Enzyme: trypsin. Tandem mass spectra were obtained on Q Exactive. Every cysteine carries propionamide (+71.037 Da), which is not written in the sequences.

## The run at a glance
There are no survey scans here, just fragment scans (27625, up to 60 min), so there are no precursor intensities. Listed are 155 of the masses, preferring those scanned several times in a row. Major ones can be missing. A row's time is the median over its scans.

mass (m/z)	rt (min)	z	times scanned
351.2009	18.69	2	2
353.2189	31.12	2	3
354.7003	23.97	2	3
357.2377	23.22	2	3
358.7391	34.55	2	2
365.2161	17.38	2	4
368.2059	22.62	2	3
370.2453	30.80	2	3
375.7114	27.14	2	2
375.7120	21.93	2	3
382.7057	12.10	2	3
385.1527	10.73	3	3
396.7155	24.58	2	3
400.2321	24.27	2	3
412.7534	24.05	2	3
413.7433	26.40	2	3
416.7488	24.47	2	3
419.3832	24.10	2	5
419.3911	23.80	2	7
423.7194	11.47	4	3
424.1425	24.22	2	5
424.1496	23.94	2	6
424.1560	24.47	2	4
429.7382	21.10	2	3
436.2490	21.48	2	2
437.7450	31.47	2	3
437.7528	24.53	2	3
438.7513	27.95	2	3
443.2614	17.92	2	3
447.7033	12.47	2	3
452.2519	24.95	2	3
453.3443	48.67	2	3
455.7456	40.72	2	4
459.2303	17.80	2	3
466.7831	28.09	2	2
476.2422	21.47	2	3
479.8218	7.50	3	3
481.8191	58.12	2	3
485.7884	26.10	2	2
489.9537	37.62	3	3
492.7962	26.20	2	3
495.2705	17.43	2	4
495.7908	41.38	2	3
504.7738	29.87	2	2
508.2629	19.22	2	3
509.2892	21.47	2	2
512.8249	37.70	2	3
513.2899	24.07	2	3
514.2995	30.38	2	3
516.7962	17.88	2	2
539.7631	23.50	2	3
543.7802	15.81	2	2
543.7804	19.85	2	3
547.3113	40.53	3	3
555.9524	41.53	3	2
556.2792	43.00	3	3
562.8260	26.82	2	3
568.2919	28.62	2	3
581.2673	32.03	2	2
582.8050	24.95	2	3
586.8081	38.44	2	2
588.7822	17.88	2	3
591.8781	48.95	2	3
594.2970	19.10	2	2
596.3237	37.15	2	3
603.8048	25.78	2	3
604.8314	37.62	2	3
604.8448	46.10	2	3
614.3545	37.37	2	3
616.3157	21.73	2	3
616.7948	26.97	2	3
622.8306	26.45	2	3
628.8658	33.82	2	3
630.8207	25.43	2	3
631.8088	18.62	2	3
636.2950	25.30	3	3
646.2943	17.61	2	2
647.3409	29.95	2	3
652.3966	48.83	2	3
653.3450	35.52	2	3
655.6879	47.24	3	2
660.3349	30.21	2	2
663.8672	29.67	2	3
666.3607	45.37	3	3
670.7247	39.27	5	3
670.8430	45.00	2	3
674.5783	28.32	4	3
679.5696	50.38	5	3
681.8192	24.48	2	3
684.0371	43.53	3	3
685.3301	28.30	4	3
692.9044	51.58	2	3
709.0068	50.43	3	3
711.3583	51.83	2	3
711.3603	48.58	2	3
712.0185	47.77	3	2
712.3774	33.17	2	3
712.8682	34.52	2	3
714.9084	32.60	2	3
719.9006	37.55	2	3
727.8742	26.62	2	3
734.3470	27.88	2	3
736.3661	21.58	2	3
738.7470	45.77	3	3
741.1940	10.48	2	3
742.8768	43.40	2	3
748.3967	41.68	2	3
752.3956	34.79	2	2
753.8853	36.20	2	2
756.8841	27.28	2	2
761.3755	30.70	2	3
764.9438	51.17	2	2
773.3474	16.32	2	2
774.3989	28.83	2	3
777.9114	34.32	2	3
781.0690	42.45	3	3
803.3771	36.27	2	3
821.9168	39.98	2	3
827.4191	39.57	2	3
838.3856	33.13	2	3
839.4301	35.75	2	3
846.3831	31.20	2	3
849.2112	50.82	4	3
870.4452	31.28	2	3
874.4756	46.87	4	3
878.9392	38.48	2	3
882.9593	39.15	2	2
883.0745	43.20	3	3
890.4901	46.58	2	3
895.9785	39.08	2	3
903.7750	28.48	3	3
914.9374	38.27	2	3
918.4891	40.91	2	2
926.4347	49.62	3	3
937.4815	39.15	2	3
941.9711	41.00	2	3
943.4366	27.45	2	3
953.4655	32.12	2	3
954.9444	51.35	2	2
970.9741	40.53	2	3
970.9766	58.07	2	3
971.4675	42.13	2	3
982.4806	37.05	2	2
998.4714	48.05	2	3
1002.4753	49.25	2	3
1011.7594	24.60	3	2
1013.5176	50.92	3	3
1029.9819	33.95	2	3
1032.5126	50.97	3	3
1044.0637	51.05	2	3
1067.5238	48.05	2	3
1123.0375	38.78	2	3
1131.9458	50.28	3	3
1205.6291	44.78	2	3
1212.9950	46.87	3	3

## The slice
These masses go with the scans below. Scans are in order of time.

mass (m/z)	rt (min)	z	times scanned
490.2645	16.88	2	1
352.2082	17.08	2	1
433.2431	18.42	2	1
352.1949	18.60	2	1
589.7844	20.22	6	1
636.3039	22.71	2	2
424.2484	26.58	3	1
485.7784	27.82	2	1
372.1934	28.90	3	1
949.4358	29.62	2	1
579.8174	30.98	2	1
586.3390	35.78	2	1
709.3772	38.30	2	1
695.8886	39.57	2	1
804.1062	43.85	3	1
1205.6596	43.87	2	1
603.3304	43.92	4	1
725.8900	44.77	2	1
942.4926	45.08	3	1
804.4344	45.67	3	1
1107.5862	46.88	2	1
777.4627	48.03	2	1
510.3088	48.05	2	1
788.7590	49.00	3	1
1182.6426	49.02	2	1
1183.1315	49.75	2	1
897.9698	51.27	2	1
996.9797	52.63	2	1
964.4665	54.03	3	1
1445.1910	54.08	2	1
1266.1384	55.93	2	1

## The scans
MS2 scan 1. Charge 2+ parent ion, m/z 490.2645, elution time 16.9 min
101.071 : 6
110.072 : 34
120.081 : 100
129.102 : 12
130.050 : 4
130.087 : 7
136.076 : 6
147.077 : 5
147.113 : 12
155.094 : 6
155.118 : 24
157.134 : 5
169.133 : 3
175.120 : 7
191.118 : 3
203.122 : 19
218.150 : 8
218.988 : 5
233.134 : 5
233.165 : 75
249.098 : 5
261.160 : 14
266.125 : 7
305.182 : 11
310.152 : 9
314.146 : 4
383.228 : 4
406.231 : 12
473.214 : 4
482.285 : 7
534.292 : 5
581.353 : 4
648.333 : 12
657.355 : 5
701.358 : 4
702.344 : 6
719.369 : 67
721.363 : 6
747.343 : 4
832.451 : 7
Peptide: FIANQTSAK
Probability correct: 0.99
Lower-ranked matches: nothing close
Peak annotations:
Imm-Q: 101.071
Imm-F: 120.081
y(1)-H2O: 129.102
y(1)-NH3: 130.087
y(1): 147.113
y(2): 218.150
a(2): 233.165
b(2): 261.160
y(3): 305.182
internal ANQ: 314.146
y(4): 406.231
y(5): 534.292
y(6): 648.333
y(7)-H2O: 701.358
y(7)-NH3: 702.344
y(7): 719.369
y(8): 832.451

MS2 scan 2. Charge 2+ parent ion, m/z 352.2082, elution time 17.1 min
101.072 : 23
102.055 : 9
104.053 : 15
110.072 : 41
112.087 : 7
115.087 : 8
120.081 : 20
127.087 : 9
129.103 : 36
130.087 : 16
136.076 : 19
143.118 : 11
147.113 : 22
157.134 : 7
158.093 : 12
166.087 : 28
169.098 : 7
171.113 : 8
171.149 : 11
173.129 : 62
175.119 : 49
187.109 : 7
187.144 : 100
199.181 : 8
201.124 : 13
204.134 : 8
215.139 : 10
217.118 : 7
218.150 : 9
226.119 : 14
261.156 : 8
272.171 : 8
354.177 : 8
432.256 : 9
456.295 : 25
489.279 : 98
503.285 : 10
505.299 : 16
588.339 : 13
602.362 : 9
Peptide: TLSGGIR
Probability correct: 0.45
Lower-ranked matches: TLGASVR, probability 0.30
Another sequence also explains some of the peaks.
Peak annotations, assuming the first:
Imm-R-NH3: 112.087
y(1)-NH3: 158.093
y(1): 175.119
a(2): 187.144
b(2): 215.139
y(5): 489.279
y(6): 602.362

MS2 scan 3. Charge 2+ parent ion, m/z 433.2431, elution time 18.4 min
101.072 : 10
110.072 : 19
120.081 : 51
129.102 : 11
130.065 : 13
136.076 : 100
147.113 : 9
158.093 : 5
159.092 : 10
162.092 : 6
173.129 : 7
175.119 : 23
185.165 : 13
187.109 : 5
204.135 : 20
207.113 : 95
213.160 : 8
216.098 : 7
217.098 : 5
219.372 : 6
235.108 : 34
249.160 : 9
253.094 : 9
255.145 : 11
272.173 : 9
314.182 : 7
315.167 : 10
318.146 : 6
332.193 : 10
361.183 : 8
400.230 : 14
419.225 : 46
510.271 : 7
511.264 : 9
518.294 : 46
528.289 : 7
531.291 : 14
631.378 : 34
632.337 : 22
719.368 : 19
Peptide: AYIVSQGK
Probability correct: 0.99
Lower-ranked matches: nothing close
Peak annotations:
Imm-Q: 101.072
y(1)-H2O: 129.102
Imm-Y: 136.076
y(1): 147.113
internal IV-CO: 185.165
y(2)-NH3: 187.109
y(2): 204.135
a(2): 207.113
internal IV: 213.160
internal SQ: 216.098
b(2)-H2O: 217.098
b(2): 235.108
y(3)-H2O: 314.182
y(3)-NH3: 315.167
y(3): 332.193
y(4): 419.225
y(5): 518.294
y(6): 631.378
b(7): 719.368

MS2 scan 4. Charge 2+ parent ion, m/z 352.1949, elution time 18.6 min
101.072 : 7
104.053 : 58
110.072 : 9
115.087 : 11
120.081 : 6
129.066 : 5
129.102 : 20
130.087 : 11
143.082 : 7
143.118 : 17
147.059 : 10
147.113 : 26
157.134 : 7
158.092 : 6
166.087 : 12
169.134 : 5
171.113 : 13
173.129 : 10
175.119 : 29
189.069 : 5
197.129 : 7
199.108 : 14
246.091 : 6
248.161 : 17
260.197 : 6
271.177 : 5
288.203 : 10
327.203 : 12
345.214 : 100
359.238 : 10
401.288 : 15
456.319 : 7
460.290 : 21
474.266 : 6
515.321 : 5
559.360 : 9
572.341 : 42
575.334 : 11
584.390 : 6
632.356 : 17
Peptide: MGGIPTK
Probability correct: 0.99
Lower-ranked matches: nothing close
Peak annotations:
Imm-M: 104.053
y(1)-H2O: 129.102
y(1)-NH3: 130.087
internal GI-CO: 143.118
y(1): 147.113
internal GI: 171.113
b(2): 189.069
internal PT: 199.108
b(3): 246.091
y(2): 248.161
y(3)-H2O: 327.203
y(3): 345.214
y(5): 515.321
y(6): 572.341

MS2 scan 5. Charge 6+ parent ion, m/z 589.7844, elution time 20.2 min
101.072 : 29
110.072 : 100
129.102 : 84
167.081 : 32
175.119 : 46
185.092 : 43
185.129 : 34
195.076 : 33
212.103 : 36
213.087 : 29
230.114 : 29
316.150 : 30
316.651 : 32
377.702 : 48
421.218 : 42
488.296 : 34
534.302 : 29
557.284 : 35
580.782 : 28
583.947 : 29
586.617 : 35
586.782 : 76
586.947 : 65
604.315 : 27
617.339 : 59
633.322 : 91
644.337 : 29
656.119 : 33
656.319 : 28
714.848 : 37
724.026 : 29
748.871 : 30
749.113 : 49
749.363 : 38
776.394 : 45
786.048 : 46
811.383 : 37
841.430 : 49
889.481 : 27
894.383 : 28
Peptide: no reliable match

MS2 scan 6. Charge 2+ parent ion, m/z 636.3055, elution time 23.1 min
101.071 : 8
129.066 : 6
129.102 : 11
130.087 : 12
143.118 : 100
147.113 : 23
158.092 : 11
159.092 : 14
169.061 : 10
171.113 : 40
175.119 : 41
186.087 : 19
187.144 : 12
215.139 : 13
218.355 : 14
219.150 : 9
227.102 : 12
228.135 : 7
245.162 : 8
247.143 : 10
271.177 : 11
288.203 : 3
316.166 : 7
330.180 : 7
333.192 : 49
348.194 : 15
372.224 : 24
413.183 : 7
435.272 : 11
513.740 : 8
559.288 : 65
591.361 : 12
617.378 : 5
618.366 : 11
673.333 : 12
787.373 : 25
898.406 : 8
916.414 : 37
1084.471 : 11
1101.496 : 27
Peptide: GLGQENNPEWK
Probability correct: 0.99
Lower-ranked matches: nothing close
Peak annotations:
Imm-Q: 101.071
y(1)-H2O: 129.102
y(1)-NH3: 130.087
a(2): 143.118
y(1): 147.113
internal GQ-CO: 158.092
Imm-W: 159.092
b(2): 171.113
internal GQ: 186.087
internal PE: 227.102
b(3): 228.135
y(2)-NH3: 316.166
y(2): 333.192
internal PEW: 413.183
y(8)-H2O²⁺: 513.740
y(4): 559.288
y(5): 673.333
y(6): 787.373
y(7)-H2O: 898.406
y(7): 916.414
y(9)-NH3: 1084.471
y(9): 1101.496

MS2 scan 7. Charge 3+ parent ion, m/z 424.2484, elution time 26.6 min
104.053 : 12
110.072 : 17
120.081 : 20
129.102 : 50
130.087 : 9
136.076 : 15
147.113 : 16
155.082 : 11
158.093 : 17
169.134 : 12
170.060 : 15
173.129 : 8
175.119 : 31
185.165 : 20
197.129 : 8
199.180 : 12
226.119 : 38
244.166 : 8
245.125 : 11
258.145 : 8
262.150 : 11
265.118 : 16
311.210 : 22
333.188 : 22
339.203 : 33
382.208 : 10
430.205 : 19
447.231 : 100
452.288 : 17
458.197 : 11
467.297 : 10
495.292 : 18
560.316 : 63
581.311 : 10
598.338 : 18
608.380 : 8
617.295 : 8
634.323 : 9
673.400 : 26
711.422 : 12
Peptide: MKPGAILINASR
Probability correct: 0.95
Lower-ranked matches: nothing close
Peak annotations:
Imm-M: 104.053
internal PG: 155.082
y(1)-NH3: 158.093
y(1): 175.119
internal PGA: 226.119
y(2)-NH3: 245.125
y(2): 262.150
y(3): 333.188
internal PGAI: 339.203
y(4)-NH3: 430.205
y(4): 447.231
internal PGAIL: 452.288
y(5): 560.316
b(6)-NH3: 581.311
b(6): 598.338
y(6): 673.400
b(7): 711.422

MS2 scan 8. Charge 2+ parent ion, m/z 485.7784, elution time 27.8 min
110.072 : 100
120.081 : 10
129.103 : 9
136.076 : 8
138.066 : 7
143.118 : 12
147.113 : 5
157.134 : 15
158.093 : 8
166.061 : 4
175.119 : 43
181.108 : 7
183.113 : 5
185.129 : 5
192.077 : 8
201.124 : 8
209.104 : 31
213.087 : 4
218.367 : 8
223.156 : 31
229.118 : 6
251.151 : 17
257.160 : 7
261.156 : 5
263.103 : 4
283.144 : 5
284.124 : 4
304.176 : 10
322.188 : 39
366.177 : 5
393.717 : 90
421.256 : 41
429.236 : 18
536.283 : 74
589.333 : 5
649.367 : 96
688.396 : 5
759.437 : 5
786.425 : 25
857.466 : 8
Peptide: LAHIDFVR
Probability correct: 0.99
Lower-ranked matches: nothing close
Peak annotations:
Imm-H: 110.072
Imm-F: 120.081
a(2): 157.134
y(1)-NH3: 158.093
y(1): 175.119
internal AH-CO: 181.108
b(2): 185.129
internal ID-CO: 201.124
internal AH: 209.104
internal HI-CO: 223.156
internal ID: 229.118
internal HI: 251.151
y(2)-NH3: 257.160
internal DF: 263.103
b(3)-H2O: 304.176
b(3): 322.188
internal HID: 366.177
y(6)²⁺: 393.717
y(3): 421.256
y(7)²⁺: 429.236
y(4): 536.283
y(5): 649.367
y(6): 786.425
y(7): 857.466

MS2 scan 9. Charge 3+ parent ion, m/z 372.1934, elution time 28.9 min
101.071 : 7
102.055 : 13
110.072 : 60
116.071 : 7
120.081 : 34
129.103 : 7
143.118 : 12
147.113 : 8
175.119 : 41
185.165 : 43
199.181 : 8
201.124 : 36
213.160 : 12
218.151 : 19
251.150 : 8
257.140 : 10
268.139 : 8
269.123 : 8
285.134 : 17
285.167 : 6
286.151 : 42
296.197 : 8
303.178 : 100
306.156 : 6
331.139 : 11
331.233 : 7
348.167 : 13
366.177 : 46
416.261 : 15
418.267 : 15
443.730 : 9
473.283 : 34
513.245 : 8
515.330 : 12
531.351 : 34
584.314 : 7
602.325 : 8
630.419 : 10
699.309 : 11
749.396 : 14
Peptide: DIHFEGLQR
Probability correct: 0.99
Lower-ranked matches: nothing close
Peak annotations:
Imm-Q: 101.071
Imm-E: 102.055
Imm-H: 110.072
Imm-F: 120.081
y(1): 175.119
a(2): 201.124
internal IH: 251.150
internal HF-CO: 257.140
internal HF: 285.134
y(2)-H2O: 285.167
y(2)-NH3: 286.151
y(2): 303.178
b(3)-H2O: 348.167
b(3): 366.177
y(3): 416.261
y(7)²⁺: 443.730
y(4): 473.283
b(4): 513.245
y(5)-H2O: 584.314
y(5): 602.325
b(6): 699.309
y(6): 749.396

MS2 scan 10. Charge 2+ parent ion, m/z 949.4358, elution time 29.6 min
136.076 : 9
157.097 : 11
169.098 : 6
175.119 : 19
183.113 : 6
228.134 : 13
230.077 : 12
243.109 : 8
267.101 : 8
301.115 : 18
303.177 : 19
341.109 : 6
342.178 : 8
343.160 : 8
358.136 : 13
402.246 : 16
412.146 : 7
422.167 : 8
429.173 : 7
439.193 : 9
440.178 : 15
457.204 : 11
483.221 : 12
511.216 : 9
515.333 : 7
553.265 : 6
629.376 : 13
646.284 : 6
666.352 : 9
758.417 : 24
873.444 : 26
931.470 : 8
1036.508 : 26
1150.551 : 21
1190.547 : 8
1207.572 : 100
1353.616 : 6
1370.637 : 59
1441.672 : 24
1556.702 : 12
Peptide: VGANDAYGNYDENLVQR
Probability correct: 0.99
Lower-ranked matches: nothing close
Peak annotations:
Imm-Y: 136.076
b(2): 157.097
y(1): 175.119
b(3): 228.134
internal ND: 230.077
internal GAN: 243.109
internal AND: 301.115
y(2): 303.177
b(4): 342.178
internal GAND: 358.136
y(3): 402.246
b(5)-H2O: 439.193
b(5)-NH3: 440.178
b(5): 457.204
b(6)-NH3: 511.216
y(4): 515.333
y(5): 629.376
y(6): 758.417
y(7): 873.444
y(8): 1036.508
y(9): 1150.551
y(10)-NH3: 1190.547
y(10): 1207.572
y(11)-NH3: 1353.616
y(11): 1370.637
y(12): 1441.672
y(13): 1556.702

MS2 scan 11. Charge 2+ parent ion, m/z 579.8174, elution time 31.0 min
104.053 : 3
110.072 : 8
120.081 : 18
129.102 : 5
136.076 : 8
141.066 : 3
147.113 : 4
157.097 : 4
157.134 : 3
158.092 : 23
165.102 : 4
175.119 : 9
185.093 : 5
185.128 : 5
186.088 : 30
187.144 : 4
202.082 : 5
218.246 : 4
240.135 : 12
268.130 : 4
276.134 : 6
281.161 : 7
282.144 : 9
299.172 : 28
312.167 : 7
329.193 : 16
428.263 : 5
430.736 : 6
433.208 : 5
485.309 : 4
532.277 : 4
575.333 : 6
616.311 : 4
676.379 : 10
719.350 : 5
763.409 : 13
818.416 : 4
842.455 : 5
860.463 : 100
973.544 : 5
Peptide: NALPSTFVPGR
Probability correct: 0.99
Lower-ranked matches: nothing close
Peak annotations:
Imm-F: 120.081
internal PS-CO: 157.097
internal AL-CO: 157.134
a(2): 158.092
y(1): 175.119
internal PS: 185.093
internal AL: 185.128
b(2): 186.088
b(3)-H2O: 281.161
b(3)-NH3: 282.144
b(3): 299.172
y(3)-NH3: 312.167
y(3): 329.193
y(4): 428.263
y(8)²⁺: 430.736
internal PSTF: 433.208
internal PSTFV: 532.277
y(5): 575.333
y(6): 676.379
y(7): 763.409
y(8)-H2O: 842.455
y(8): 860.463
y(9): 973.544

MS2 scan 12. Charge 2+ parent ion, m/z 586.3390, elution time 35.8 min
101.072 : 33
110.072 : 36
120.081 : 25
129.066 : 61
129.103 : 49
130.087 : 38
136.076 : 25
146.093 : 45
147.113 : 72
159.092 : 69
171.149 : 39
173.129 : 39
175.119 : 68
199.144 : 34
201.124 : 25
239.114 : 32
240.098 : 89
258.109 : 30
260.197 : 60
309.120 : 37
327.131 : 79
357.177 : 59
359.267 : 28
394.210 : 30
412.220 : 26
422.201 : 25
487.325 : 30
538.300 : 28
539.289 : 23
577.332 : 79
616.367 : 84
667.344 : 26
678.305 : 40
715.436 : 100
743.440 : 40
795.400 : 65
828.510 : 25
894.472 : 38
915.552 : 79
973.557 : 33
Peptide: QQSLVEQVLK
Probability correct: 0.99
Lower-ranked matches: nothing close
Peak annotations:
a(1): 101.072
y(1)-H2O: 129.103
y(1)-NH3: 130.087
y(1): 147.113
internal SL-CO: 173.129
internal SL: 201.124
b(2)-H2O: 239.114
b(2)-NH3: 240.098
internal EQ: 258.109
y(2): 260.197
b(3)-NH3: 327.131
internal VEQ: 357.177
y(3): 359.267
y(4): 487.325
b(5)-H2O: 538.300
b(5)-NH3: 539.289
p-H2O²⁺: 577.332
y(5): 616.367
b(6)-H2O: 667.344
y(6): 715.436
b(7)-H2O: 795.400
b(8)-H2O: 894.472
y(8): 915.552

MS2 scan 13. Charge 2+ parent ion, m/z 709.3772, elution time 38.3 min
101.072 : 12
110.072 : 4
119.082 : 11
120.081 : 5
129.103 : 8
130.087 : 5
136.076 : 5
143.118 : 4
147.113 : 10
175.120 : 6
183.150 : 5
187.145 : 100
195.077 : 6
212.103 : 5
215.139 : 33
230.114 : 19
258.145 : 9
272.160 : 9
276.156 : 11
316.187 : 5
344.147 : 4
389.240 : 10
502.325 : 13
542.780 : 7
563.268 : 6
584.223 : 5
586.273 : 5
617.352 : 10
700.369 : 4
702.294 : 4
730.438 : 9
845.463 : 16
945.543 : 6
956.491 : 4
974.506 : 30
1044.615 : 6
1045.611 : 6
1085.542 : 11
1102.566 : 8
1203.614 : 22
Peptide: TLTQEDLDLLEK
Probability correct: 0.99
Lower-ranked matches: nothing close
Peak annotations:
Imm-Q: 101.072
y(1)-H2O: 129.103
y(1)-NH3: 130.087
y(1): 147.113
a(2): 187.145
internal TQ-H2O: 212.103
b(2): 215.139
internal TQ: 230.114
y(2)-H2O: 258.145
y(2): 276.156
b(3): 316.187
internal DLD: 344.147
y(3): 389.240
y(4): 502.325
y(9)-H2O²⁺: 542.780
y(5): 617.352
p-H2O²⁺: 700.369
y(6): 730.438
y(7): 845.463
y(8)-H2O: 956.491
y(8): 974.506
y(9)-NH3: 1085.542
y(9): 1102.566
y(10): 1203.614

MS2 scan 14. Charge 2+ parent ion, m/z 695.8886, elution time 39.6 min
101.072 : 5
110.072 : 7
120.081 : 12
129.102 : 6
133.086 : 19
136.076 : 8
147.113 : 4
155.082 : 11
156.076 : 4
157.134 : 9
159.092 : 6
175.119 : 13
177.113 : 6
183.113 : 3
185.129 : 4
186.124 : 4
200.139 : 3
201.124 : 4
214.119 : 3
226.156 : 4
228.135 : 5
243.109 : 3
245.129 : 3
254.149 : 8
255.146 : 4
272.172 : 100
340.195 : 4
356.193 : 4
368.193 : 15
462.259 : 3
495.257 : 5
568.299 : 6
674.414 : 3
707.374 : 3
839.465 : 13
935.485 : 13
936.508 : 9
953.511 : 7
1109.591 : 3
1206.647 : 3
Peptide: ALPGVNPEILDPR
Probability correct: 0.99
Lower-ranked matches: nothing close
Peak annotations:
internal PG: 155.082
a(2): 157.134
y(1): 175.119
b(2): 185.129
internal VN-CO: 186.124
internal VN: 214.119
internal PGV: 254.149
y(2)-NH3: 255.146
y(2): 272.172
internal PGVN: 368.193
internal PEILD: 568.299
y(7): 839.465
y(8)-H2O: 935.485
y(8): 953.511
y(10): 1109.591
y(11): 1206.647

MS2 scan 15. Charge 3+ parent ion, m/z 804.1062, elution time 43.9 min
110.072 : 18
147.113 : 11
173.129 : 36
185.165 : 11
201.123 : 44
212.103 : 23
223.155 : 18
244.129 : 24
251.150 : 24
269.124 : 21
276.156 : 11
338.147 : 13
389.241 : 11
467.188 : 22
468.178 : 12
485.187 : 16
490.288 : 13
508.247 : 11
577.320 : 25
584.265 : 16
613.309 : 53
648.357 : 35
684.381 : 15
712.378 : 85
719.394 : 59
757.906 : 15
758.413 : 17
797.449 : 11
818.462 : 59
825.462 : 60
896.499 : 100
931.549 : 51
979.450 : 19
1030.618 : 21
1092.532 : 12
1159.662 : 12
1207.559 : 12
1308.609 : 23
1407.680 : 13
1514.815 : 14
Peptide: HIYAQVIAPNGSEVLVAASTLEK
Probability correct: 0.99
Lower-ranked matches: nothing close
Peak annotations:
Imm-H: 110.072
y(1): 147.113
internal PN: 212.103
a(2): 223.155
b(2): 251.150
internal PNG: 269.124
y(2): 276.156
y(3): 389.241
y(4): 490.288
y(5): 577.320
internal PNGSEV: 584.265
b(5): 613.309
y(6): 648.357
a(6): 684.381
b(6): 712.378
y(7): 719.394
y(15)²⁺: 757.906
y(22)³⁺: 758.413
y(8): 818.462
b(7): 825.462
b(8): 896.499
y(9): 931.549
y(10): 1030.618
y(11): 1159.662
y(15): 1514.815

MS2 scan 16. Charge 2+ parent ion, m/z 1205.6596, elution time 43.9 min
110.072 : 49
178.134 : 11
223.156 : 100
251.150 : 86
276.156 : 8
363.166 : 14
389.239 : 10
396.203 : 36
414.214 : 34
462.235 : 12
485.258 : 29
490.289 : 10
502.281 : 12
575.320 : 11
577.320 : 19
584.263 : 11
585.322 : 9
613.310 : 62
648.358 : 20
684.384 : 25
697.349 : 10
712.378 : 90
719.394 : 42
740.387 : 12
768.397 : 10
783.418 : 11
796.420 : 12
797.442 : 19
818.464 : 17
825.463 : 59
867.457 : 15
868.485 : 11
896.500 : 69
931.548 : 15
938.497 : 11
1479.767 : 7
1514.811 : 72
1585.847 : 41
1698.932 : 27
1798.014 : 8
The same neutral mass as scan 15, in a different charge state and at about the same time. The peaks in common include scan 15's y(3), y(4), y(5), y(6), y(7), y(8), y(9) and y(15).
Peptide: HIYAQVIAPNGSEVLVAASTLEK
Probability correct: 0.99
Lower-ranked matches: nothing close
Peak annotations:
Imm-H: 110.072
a(2): 223.156
b(2): 251.150
y(2): 276.156
internal YAQ: 363.166
y(3): 389.239
b(3)-H2O: 396.203
b(3): 414.214
internal YAQV: 462.235
y(4): 490.289
y(5): 577.320
b(5): 613.310
y(6): 648.358
a(6): 684.384
b(6): 712.378
y(7): 719.394
b(14)²⁺: 740.387
y(8): 818.464
b(7): 825.463
b(8): 896.500
y(9): 931.548
b(14): 1479.767
y(15): 1514.811
y(16): 1585.847
y(17): 1698.932
y(18): 1798.014

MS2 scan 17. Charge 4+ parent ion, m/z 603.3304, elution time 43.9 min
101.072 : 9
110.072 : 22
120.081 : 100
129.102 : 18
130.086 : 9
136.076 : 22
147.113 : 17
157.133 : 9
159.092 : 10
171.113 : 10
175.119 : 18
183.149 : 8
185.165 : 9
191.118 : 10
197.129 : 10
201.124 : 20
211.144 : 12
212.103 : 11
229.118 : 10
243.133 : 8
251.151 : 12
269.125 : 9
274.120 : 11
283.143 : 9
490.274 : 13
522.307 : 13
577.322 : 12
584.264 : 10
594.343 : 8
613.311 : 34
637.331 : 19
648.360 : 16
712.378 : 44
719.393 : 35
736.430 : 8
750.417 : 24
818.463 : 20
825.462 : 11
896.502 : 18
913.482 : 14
Same neutral mass as scan 15, at another charge and at about the same time. Shared peaks include scan 15's b(6), b(7), b(8), y(1), y(5), y(6), y(7) and y(8).
Peptide: HIYAQVIAPNGSEVLVAASTLEK
Probability correct: 0.99
Lower-ranked matches: nothing close
Peak annotations:
Imm-Q: 101.072
Imm-H: 110.072
y(1)-H2O: 129.102
y(1)-NH3: 130.086
Imm-Y: 136.076
y(1): 147.113
internal VA: 171.113
internal EV-CO: 201.124
internal PN: 212.103
internal EV: 229.118
b(4)²⁺: 243.133
b(2): 251.151
internal PNG: 269.125
internal APN: 283.143
y(5): 577.322
b(5): 613.311
y(6): 648.360
b(6): 712.378
y(7): 719.393
y(8): 818.463
b(7): 825.462
b(8): 896.502

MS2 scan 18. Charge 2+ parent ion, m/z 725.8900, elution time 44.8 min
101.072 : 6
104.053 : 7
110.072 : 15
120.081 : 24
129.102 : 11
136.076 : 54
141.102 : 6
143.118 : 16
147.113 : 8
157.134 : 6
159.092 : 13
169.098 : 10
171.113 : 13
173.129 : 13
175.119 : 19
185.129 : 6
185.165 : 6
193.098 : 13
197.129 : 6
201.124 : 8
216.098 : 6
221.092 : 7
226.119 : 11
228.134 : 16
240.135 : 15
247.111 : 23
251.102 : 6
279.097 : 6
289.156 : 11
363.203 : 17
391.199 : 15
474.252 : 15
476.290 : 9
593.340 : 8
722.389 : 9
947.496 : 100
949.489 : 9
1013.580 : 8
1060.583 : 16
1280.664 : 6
Peptide: GIGYLPQEASIFR
Probability correct: 0.99
Lower-ranked matches: nothing close
Peak annotations:
Imm-Q: 101.072
Imm-F: 120.081
Imm-Y: 136.076
a(2): 143.118
b(2): 171.113
internal SI-CO: 173.129
y(1): 175.119
internal GY-CO: 193.098
internal SI: 201.124
internal GY: 221.092
internal PQ: 226.119
b(3): 228.134
a(4): 363.203
b(4): 391.199
y(8)²⁺: 474.252
y(5): 593.340
y(6): 722.389
y(8): 947.496
y(9): 1060.583
y(11): 1280.664

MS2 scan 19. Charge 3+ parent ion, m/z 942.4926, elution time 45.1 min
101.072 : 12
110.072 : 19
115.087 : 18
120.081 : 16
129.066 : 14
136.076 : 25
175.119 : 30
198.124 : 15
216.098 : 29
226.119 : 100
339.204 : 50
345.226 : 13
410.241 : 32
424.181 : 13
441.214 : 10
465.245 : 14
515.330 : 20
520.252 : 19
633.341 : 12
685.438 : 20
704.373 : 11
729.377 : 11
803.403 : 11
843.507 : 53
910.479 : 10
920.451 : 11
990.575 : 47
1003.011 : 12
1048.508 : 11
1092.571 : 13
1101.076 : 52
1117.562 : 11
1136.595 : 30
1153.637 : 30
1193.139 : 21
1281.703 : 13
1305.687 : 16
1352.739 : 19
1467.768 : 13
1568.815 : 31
Peptide: TNPQLAPVGEHITDAQYFGTGLGIAVR
Probability correct: 0.99
Lower-ranked matches: nothing close
Peak annotations:
Imm-Q: 101.072
Imm-H: 110.072
Imm-F: 120.081
Imm-Y: 136.076
y(1): 175.119
internal PQ-CO: 198.124
b(2): 216.098
internal PQ: 226.119
internal PQL: 339.204
y(3): 345.226
internal PQLA: 410.241
b(4)-NH3: 424.181
b(4): 441.214
y(5): 515.330
internal PVGEH: 520.252
internal PVGEHI: 633.341
y(7): 685.438
b(7)-H2O: 704.373
y(9): 843.507
y(10): 990.575
y(19)²⁺: 1003.011
y(21)-NH3²⁺: 1092.571
y(21)²⁺: 1101.076
y(22)²⁺: 1136.595
y(11): 1153.637
y(23)²⁺: 1193.139
y(12): 1281.703
y(25)²⁺: 1305.687
y(13): 1352.739
y(14): 1467.768
y(15): 1568.815

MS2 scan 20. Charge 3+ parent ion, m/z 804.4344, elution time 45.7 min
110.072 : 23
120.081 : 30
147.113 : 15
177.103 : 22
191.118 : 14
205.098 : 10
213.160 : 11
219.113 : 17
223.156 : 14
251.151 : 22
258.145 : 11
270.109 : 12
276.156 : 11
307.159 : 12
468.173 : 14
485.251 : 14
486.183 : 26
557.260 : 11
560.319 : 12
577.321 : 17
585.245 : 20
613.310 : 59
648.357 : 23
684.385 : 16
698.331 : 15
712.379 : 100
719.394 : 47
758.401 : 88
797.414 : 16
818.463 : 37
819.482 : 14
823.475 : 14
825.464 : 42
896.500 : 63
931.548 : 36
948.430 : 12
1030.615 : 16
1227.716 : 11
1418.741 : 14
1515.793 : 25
Relative to scan 16, the neutral mass is about 0.98 Da heavier. The peaks in common include scan 16's b(7), b(8), y(2), y(5), y(6), y(7), y(8) and y(9). Shifted by that mass: that scan's y(15) to 1515.793.
Peptide: HIYAQVIAPN(deam)GSEVLVAASTLEK
Probability correct: 0.95
Lower-ranked matches: nothing close
Peak annotations:
Imm-H: 110.072
y(1): 147.113
internal VI: 213.160
a(2): 223.156
b(2): 251.151
y(2)-H2O: 258.145
internal PN(deam)G: 270.109
y(2): 276.156
b(5)²⁺: 307.159
b(4): 485.251
internal PN(deam)GSE: 486.183
y(5): 577.321
b(5): 613.310
y(6): 648.357
a(6): 684.385
b(6): 712.379
y(7): 719.394
y(15)²⁺: 758.401
b(15)²⁺: 797.414
y(8): 818.463
b(7): 825.464
b(8): 896.500
y(9): 931.548
y(10): 1030.615
y(14): 1418.741
y(15): 1515.793

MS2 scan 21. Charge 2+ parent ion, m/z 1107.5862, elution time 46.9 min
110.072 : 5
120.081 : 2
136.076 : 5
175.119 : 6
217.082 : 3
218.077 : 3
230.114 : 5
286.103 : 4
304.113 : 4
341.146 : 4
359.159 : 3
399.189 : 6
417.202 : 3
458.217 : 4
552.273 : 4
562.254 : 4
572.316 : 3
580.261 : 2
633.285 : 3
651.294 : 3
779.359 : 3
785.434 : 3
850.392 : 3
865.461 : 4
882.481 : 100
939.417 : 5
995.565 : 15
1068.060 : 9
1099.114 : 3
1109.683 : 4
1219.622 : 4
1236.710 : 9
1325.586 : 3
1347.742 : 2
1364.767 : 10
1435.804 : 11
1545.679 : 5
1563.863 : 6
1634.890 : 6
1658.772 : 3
Peptide: SESLYAQAQQLIPGGVNSPVR
Probability correct: 0.99
Lower-ranked matches: nothing close
Peak annotations:
Imm-Y: 136.076
y(1): 175.119
b(2): 217.082
b(3)-H2O: 286.103
b(3): 304.113
b(4)-H2O: 399.189
b(4): 417.202
b(5)-H2O: 562.254
y(5): 572.316
b(5): 580.261
b(6)-H2O: 633.285
b(6): 651.294
b(7): 779.359
y(8): 785.434
b(8): 850.392
y(9)-NH3: 865.461
y(9): 882.481
y(10): 995.565
y(12): 1236.710
y(13)-NH3: 1347.742
y(13): 1364.767
y(14): 1435.804
y(15): 1563.863
y(16): 1634.890

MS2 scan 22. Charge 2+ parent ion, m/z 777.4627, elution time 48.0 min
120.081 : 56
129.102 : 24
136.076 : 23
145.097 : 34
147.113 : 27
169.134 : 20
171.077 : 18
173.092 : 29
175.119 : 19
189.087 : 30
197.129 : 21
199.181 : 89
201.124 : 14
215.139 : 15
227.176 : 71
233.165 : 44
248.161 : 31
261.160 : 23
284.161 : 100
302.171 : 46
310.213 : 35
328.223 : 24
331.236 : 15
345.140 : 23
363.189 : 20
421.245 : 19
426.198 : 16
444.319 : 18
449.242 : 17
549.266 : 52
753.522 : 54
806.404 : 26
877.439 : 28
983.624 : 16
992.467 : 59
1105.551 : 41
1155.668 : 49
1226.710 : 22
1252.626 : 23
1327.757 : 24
Peptide: LLTAGDTEPVLLALK
Probability correct: 0.99
Lower-ranked matches: nothing close
Peak annotations:
y(1)-H2O: 129.102
y(1): 147.113
a(2): 199.181
b(2): 227.176
b(3)-H2O: 310.213
b(3): 328.223
y(3): 331.236
internal TAGD: 345.140
y(4): 444.319
y(7): 753.522
y(9): 983.624
y(11): 1155.668
y(12): 1226.710
y(13): 1327.757

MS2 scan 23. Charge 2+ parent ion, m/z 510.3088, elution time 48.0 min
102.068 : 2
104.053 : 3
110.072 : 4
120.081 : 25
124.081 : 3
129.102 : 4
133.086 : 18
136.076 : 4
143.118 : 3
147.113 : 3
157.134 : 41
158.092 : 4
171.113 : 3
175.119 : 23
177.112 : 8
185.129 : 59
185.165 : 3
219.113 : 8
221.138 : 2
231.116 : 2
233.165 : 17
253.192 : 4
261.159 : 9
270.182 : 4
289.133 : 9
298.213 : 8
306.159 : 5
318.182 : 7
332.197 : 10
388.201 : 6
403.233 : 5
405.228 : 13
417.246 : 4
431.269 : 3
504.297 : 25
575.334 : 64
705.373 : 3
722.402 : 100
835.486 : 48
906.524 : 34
Peptide: IAIFAVVMR
Probability correct: 0.99
Lower-ranked matches: nothing close
Peak annotations:
Imm-M: 104.053
Imm-F: 120.081
internal AV-CO: 143.118
a(2): 157.134
y(1)-NH3: 158.092
internal AV: 171.113
y(1): 175.119
b(2): 185.129
internal FA: 219.113
internal VM: 231.116
internal IF-CO: 233.165
internal IF: 261.159
internal AVV: 270.182
y(2)-NH3: 289.133
b(3): 298.213
y(2): 306.159
internal FAV: 318.182
internal AIF: 332.197
y(3)-NH3: 388.201
internal AIFA: 403.233
y(3): 405.228
internal IFAV: 431.269
y(4): 504.297
y(5): 575.334
y(6)-NH3: 705.373
y(6): 722.402
y(7): 835.486
y(8): 906.524

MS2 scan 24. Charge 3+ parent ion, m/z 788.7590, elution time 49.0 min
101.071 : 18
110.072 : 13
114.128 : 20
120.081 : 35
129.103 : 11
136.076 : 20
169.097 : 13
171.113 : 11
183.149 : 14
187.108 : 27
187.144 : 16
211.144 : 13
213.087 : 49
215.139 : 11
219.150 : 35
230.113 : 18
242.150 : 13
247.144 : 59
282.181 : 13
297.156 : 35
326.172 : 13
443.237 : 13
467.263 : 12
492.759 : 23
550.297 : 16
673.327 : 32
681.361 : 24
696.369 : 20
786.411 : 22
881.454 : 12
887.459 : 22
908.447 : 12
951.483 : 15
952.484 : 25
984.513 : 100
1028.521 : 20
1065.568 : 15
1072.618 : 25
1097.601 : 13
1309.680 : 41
Peptide: VFLPLAGQTQPDLPTLTENGPR
Probability correct: 0.90
Lower-ranked matches: nothing close
Peak annotations:
Imm-Q: 101.071
Imm-F: 120.081
internal LP-CO: 183.149
internal TL-CO: 187.144
internal LP: 211.144
internal PD: 213.087
internal TL: 215.139
a(2): 219.150
internal QT: 230.113
internal LAG: 242.150
b(2): 247.144
internal PLA: 282.181
internal PDL: 326.172
y(4): 443.237
internal PLAGQ: 467.263
y(9)²⁺: 492.759
y(6): 673.327
y(7): 786.411
y(8): 887.459
y(9): 984.513
y(10): 1097.601
y(12): 1309.680

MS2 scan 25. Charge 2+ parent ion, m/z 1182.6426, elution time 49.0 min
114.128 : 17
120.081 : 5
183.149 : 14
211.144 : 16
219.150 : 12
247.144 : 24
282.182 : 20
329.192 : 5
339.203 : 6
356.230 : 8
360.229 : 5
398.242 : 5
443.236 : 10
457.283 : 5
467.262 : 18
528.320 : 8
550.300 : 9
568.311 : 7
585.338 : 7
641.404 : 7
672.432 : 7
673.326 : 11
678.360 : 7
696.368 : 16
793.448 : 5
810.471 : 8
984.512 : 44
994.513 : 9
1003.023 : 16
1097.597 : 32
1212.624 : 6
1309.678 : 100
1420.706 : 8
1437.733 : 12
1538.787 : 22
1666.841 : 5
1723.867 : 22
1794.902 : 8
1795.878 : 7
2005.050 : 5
Same neutral mass as scan 24, at another charge and at about the same time. The peaks in common include scan 24's b(2), y(4), y(6), y(9), y(10) and y(12).
Peptide: VFLPLAGQTQPDLPTLTENGPR
Probability correct: 0.90
Lower-ranked matches: nothing close
Peak annotations:
Imm-F: 120.081
internal LP-CO: 183.149
internal LP: 211.144
a(2): 219.150
b(2): 247.144
internal PLA: 282.182
y(3): 329.192
internal PLAG: 339.203
b(3): 360.229
y(4): 443.236
b(4): 457.283
internal PLAGQ: 467.262
internal PLAGQT: 568.311
b(6): 641.404
y(6): 673.326
y(9): 984.512
y(19)-NH3²⁺: 994.513
y(19)²⁺: 1003.023
y(10): 1097.597
y(11): 1212.624
y(12): 1309.678
y(13)-NH3: 1420.706
y(13): 1437.733
y(14): 1538.787
y(15): 1666.841
y(16): 1723.867
y(17): 1794.902
y(19): 2005.050

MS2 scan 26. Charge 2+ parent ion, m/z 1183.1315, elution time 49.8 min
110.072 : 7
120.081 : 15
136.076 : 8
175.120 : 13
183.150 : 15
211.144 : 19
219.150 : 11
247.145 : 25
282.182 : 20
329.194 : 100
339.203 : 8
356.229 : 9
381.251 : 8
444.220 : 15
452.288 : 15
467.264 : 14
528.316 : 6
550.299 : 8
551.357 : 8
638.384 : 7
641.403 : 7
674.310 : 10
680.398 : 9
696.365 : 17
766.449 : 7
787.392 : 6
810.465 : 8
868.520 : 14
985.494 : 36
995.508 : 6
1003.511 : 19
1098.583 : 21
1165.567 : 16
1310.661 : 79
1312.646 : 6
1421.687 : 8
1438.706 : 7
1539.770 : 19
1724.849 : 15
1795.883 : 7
Relative to scan 25, this peptide measures about 0.98 Da heavier. The peaks in common include scan 25's b(2), b(6) and y(3). Shifted by that mass: that scan's y(4) to 444.220, y(6) to 674.310, y(9) to 985.494, y(10) to 1098.583, y(12) to 1310.661.
Peptide: VFLPLAGQTQPDLPTLTEN(deam)GPR
Probability correct: 0.99
Lower-ranked matches: nothing close
Peak annotations:
Imm-F: 120.081
y(1): 175.120
internal LP-CO: 183.150
internal LP: 211.144
a(2): 219.150
b(2): 247.145
internal PLA: 282.182
y(3): 329.194
internal PLAG: 339.203
y(4): 444.220
internal PLAGQ: 467.264
b(6): 641.403
y(6): 674.310
y(7): 787.392
y(9): 985.494
y(19)²⁺: 1003.511
y(10): 1098.583
y(12): 1310.661
y(13)-NH3: 1421.687
y(13): 1438.706
y(14): 1539.770
y(16): 1724.849
y(17): 1795.883

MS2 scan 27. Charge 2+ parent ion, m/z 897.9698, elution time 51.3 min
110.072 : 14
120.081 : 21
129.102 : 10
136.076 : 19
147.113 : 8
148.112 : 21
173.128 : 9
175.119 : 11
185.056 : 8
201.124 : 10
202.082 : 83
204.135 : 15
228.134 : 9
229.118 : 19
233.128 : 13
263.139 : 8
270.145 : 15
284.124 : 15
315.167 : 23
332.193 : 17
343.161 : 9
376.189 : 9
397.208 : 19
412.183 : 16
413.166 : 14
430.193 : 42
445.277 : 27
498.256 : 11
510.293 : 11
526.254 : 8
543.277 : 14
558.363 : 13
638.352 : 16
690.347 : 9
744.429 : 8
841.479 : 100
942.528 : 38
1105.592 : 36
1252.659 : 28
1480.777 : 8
Peptide: SNIDLFYTPGEILQGK
Probability correct: 0.99
Lower-ranked matches: nothing close
Peak annotations:
Imm-F: 120.081
y(1)-H2O: 129.102
Imm-Y: 136.076
y(1): 147.113
b(2)-NH3: 185.056
internal ID-CO: 201.124
b(2): 202.082
y(2): 204.135
internal NI: 228.134
internal ID: 229.118
internal PGE: 284.124
b(3): 315.167
y(3): 332.193
internal NID: 343.161
internal DLF: 376.189
internal PGEI: 397.208
b(4)-H2O: 412.183
b(4)-NH3: 413.166
b(4): 430.193
y(4): 445.277
internal PGEIL: 510.293
b(5)-NH3: 526.254
b(5): 543.277
y(5): 558.363
internal PGEILQ: 638.352
b(6): 690.347
y(7): 744.429
y(8): 841.479
y(9): 942.528
y(10): 1105.592
y(11): 1252.659
y(13): 1480.777

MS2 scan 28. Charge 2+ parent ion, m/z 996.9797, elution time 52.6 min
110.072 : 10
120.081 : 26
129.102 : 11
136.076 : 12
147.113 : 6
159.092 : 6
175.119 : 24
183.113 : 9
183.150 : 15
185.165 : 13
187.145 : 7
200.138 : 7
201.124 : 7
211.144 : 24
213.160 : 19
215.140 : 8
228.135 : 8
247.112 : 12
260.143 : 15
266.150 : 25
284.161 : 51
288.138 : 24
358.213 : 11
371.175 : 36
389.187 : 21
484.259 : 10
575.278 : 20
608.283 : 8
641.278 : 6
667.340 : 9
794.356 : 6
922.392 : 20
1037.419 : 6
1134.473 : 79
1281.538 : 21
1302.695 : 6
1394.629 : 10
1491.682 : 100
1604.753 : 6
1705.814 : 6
Peptide: LCTLPLFPDMTDADVDR
Probability correct: 0.99
Lower-ranked matches: nothing close
Peak annotations:
Imm-F: 120.081
y(1): 175.119
internal LP-CO: 183.150
internal TL-CO: 187.145
internal LP: 211.144
internal TL: 215.140
a(2): 260.143
b(2): 288.138
internal PLF: 358.213
b(3)-H2O: 371.175
b(3): 389.187
b(4)-H2O: 484.259
y(5): 575.278
y(11)²⁺: 641.278
y(8): 922.392
y(9): 1037.419
y(10): 1134.473
y(11): 1281.538
y(12): 1394.629
y(13): 1491.682
b(14): 1604.753
y(15): 1705.814

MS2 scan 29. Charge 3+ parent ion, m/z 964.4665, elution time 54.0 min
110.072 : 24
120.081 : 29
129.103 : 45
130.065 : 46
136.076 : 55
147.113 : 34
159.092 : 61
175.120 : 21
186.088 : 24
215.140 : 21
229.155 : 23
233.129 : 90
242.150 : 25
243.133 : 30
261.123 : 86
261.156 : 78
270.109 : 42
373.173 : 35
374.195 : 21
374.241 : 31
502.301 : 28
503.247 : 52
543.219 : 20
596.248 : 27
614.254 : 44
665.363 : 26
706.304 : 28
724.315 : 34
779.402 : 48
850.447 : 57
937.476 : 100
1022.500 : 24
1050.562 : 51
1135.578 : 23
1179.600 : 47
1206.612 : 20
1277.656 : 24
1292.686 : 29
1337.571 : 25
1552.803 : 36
Peptide: SGLDSYTPGDSWAPYLELSANYQINK picked at isotope +2
Probability correct: 0.35
Lower-ranked matches: SGLDSYTPGDSWAPYIELSANYQINK picked at isotope +2, probability 0.30; SGLDSYTPGDSWAPYLELSANYQLNK picked at isotope +2, probability 0.30
Mass alone cannot separate the I and L versions.
Peak annotations, assuming the first:
y(1)-H2O: 129.103
Imm-Y: 136.076
y(1): 147.113
Imm-W: 159.092
internal AN: 186.088
internal LE-CO: 215.140
internal PY-CO: 233.129
internal QI: 242.150
internal LE: 243.133
internal PY: 261.123
y(2): 261.156
internal PGD: 270.109
b(4): 373.173
y(3): 374.241
y(4): 502.301
internal PYLE: 503.247
internal PGDSW: 543.219
internal PGDSWA: 614.254
y(5): 665.363
b(7)-H2O: 706.304
b(7): 724.315
y(6): 779.402
y(7): 850.447
y(8): 937.476
y(9): 1050.562
y(10): 1179.600
y(11): 1292.686
b(13): 1337.571
y(13): 1552.803

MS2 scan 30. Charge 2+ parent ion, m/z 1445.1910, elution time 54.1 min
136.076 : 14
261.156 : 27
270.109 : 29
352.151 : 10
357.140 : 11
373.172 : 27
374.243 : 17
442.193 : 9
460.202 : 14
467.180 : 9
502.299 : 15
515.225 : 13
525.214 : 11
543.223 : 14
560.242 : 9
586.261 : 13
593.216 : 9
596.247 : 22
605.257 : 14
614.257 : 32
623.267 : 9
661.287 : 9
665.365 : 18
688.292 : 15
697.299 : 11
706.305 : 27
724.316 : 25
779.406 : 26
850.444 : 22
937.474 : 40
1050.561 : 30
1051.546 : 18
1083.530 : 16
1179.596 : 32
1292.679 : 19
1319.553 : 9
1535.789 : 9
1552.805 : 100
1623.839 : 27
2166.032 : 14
Peptide: SGLDSYTPGDSWAPYLELSANYQINK
Probability correct: 0.35
Lower-ranked matches: SGLDSYTPGDSWAPYIELSANYQINK, probability 0.30; SGLDSYTPGDSWAPYLELSANYQLNK, probability 0.30
Mass alone cannot separate the I and L versions.
Peak annotations, assuming the first:
Imm-Y: 136.076
y(2): 261.156
internal PGD: 270.109
internal SYT: 352.151
internal PGDS: 357.140
b(4): 373.172
y(3): 374.243
b(5)-H2O: 442.193
b(5): 460.202
internal DSYT: 467.180
y(4): 502.299
internal PGDSW: 543.223
b(6)-H2O: 605.257
internal PGDSWA: 614.257
b(6): 623.267
y(5): 665.365
b(7)-H2O: 706.305
b(7): 724.316
y(6): 779.406
y(7): 850.444
y(8): 937.474
y(9): 1050.561
y(19)²⁺: 1083.530
y(10): 1179.596
y(11): 1292.679
b(13)-H2O: 1319.553
y(13)-NH3: 1535.789
y(13): 1552.805
y(14): 1623.839
y(19): 2166.032

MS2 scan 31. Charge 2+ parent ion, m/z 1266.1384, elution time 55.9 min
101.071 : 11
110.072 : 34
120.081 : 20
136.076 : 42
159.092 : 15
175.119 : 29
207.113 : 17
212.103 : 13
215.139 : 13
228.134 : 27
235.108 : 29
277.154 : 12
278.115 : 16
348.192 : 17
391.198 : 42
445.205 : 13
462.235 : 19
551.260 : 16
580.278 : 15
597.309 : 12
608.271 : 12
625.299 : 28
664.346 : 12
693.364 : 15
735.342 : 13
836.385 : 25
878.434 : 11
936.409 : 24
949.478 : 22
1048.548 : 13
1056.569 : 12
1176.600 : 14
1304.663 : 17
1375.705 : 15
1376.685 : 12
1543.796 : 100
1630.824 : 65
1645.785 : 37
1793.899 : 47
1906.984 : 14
Peptide: AYLNYLYSPAAQQVITSFYYR
Probability correct: 0.99
Lower-ranked matches: nothing close
Peak annotations:
Imm-Q: 101.071
Imm-F: 120.081
Imm-Y: 136.076
y(1): 175.119
a(2): 207.113
internal IT: 215.139
internal LN: 228.134
b(2): 235.108
internal YL: 277.154
internal NY: 278.115
b(3): 348.192
internal YLN: 391.198
b(4)-NH3: 445.205
b(4): 462.235
b(5)-NH3: 608.271
b(5): 625.299
y(5): 735.342
y(7): 949.478
y(8): 1048.548
y(9): 1176.600
y(10): 1304.663
y(11): 1375.705
y(13): 1543.796
y(14): 1630.824
y(15): 1793.899
y(16): 1906.984

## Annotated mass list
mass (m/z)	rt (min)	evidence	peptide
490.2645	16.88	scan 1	FIANQTSAK
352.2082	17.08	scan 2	TLSGGIR (only a guess)
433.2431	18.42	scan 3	AYIVSQGK
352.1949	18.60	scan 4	MGGIPTK
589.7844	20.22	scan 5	not assigned
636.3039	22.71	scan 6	GLGQENNPEWK
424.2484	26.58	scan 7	MKPGAILINASR
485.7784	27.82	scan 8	LAHIDFVR
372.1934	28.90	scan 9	DIHFEGLQR
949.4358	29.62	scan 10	VGANDAYGNYDENLVQR
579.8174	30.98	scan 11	NALPSTFVPGR
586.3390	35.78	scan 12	QQSLVEQVLK
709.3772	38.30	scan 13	TLTQEDLDLLEK
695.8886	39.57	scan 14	ALPGVNPEILDPR
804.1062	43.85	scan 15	HIYAQVIAPNGSEVLVAASTLEK
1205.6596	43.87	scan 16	HIYAQVIAPNGSEVLVAASTLEK
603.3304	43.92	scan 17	HIYAQVIAPNGSEVLVAASTLEK
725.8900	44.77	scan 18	GIGYLPQEASIFR
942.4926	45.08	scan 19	TNPQLAPVGEHITDAQYFGTGLGIAVR
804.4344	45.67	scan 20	HIYAQVIAPN(deam)GSEVLVAASTLEK
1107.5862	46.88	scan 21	SESLYAQAQQLIPGGVNSPVR
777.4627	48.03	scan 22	LLTAGDTEPVLLALK
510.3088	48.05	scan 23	IAIFAVVMR
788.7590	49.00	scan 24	VFLPLAGQTQPDLPTLTENGPR
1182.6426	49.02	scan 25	VFLPLAGQTQPDLPTLTENGPR
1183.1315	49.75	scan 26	VFLPLAGQTQPDLPTLTEN(deam)GPR
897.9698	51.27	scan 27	SNIDLFYTPGEILQGK
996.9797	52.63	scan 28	LCTLPLFPDMTDADVDR
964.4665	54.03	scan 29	SGLDSYTPGDSWAPYLELSANYQINK picked at isotope +2 (I or L uncertain)
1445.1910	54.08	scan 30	SGLDSYTPGDSWAPYLELSANYQINK (I or L uncertain)
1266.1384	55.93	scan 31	AYLNYLYSPAAQQVITSFYYR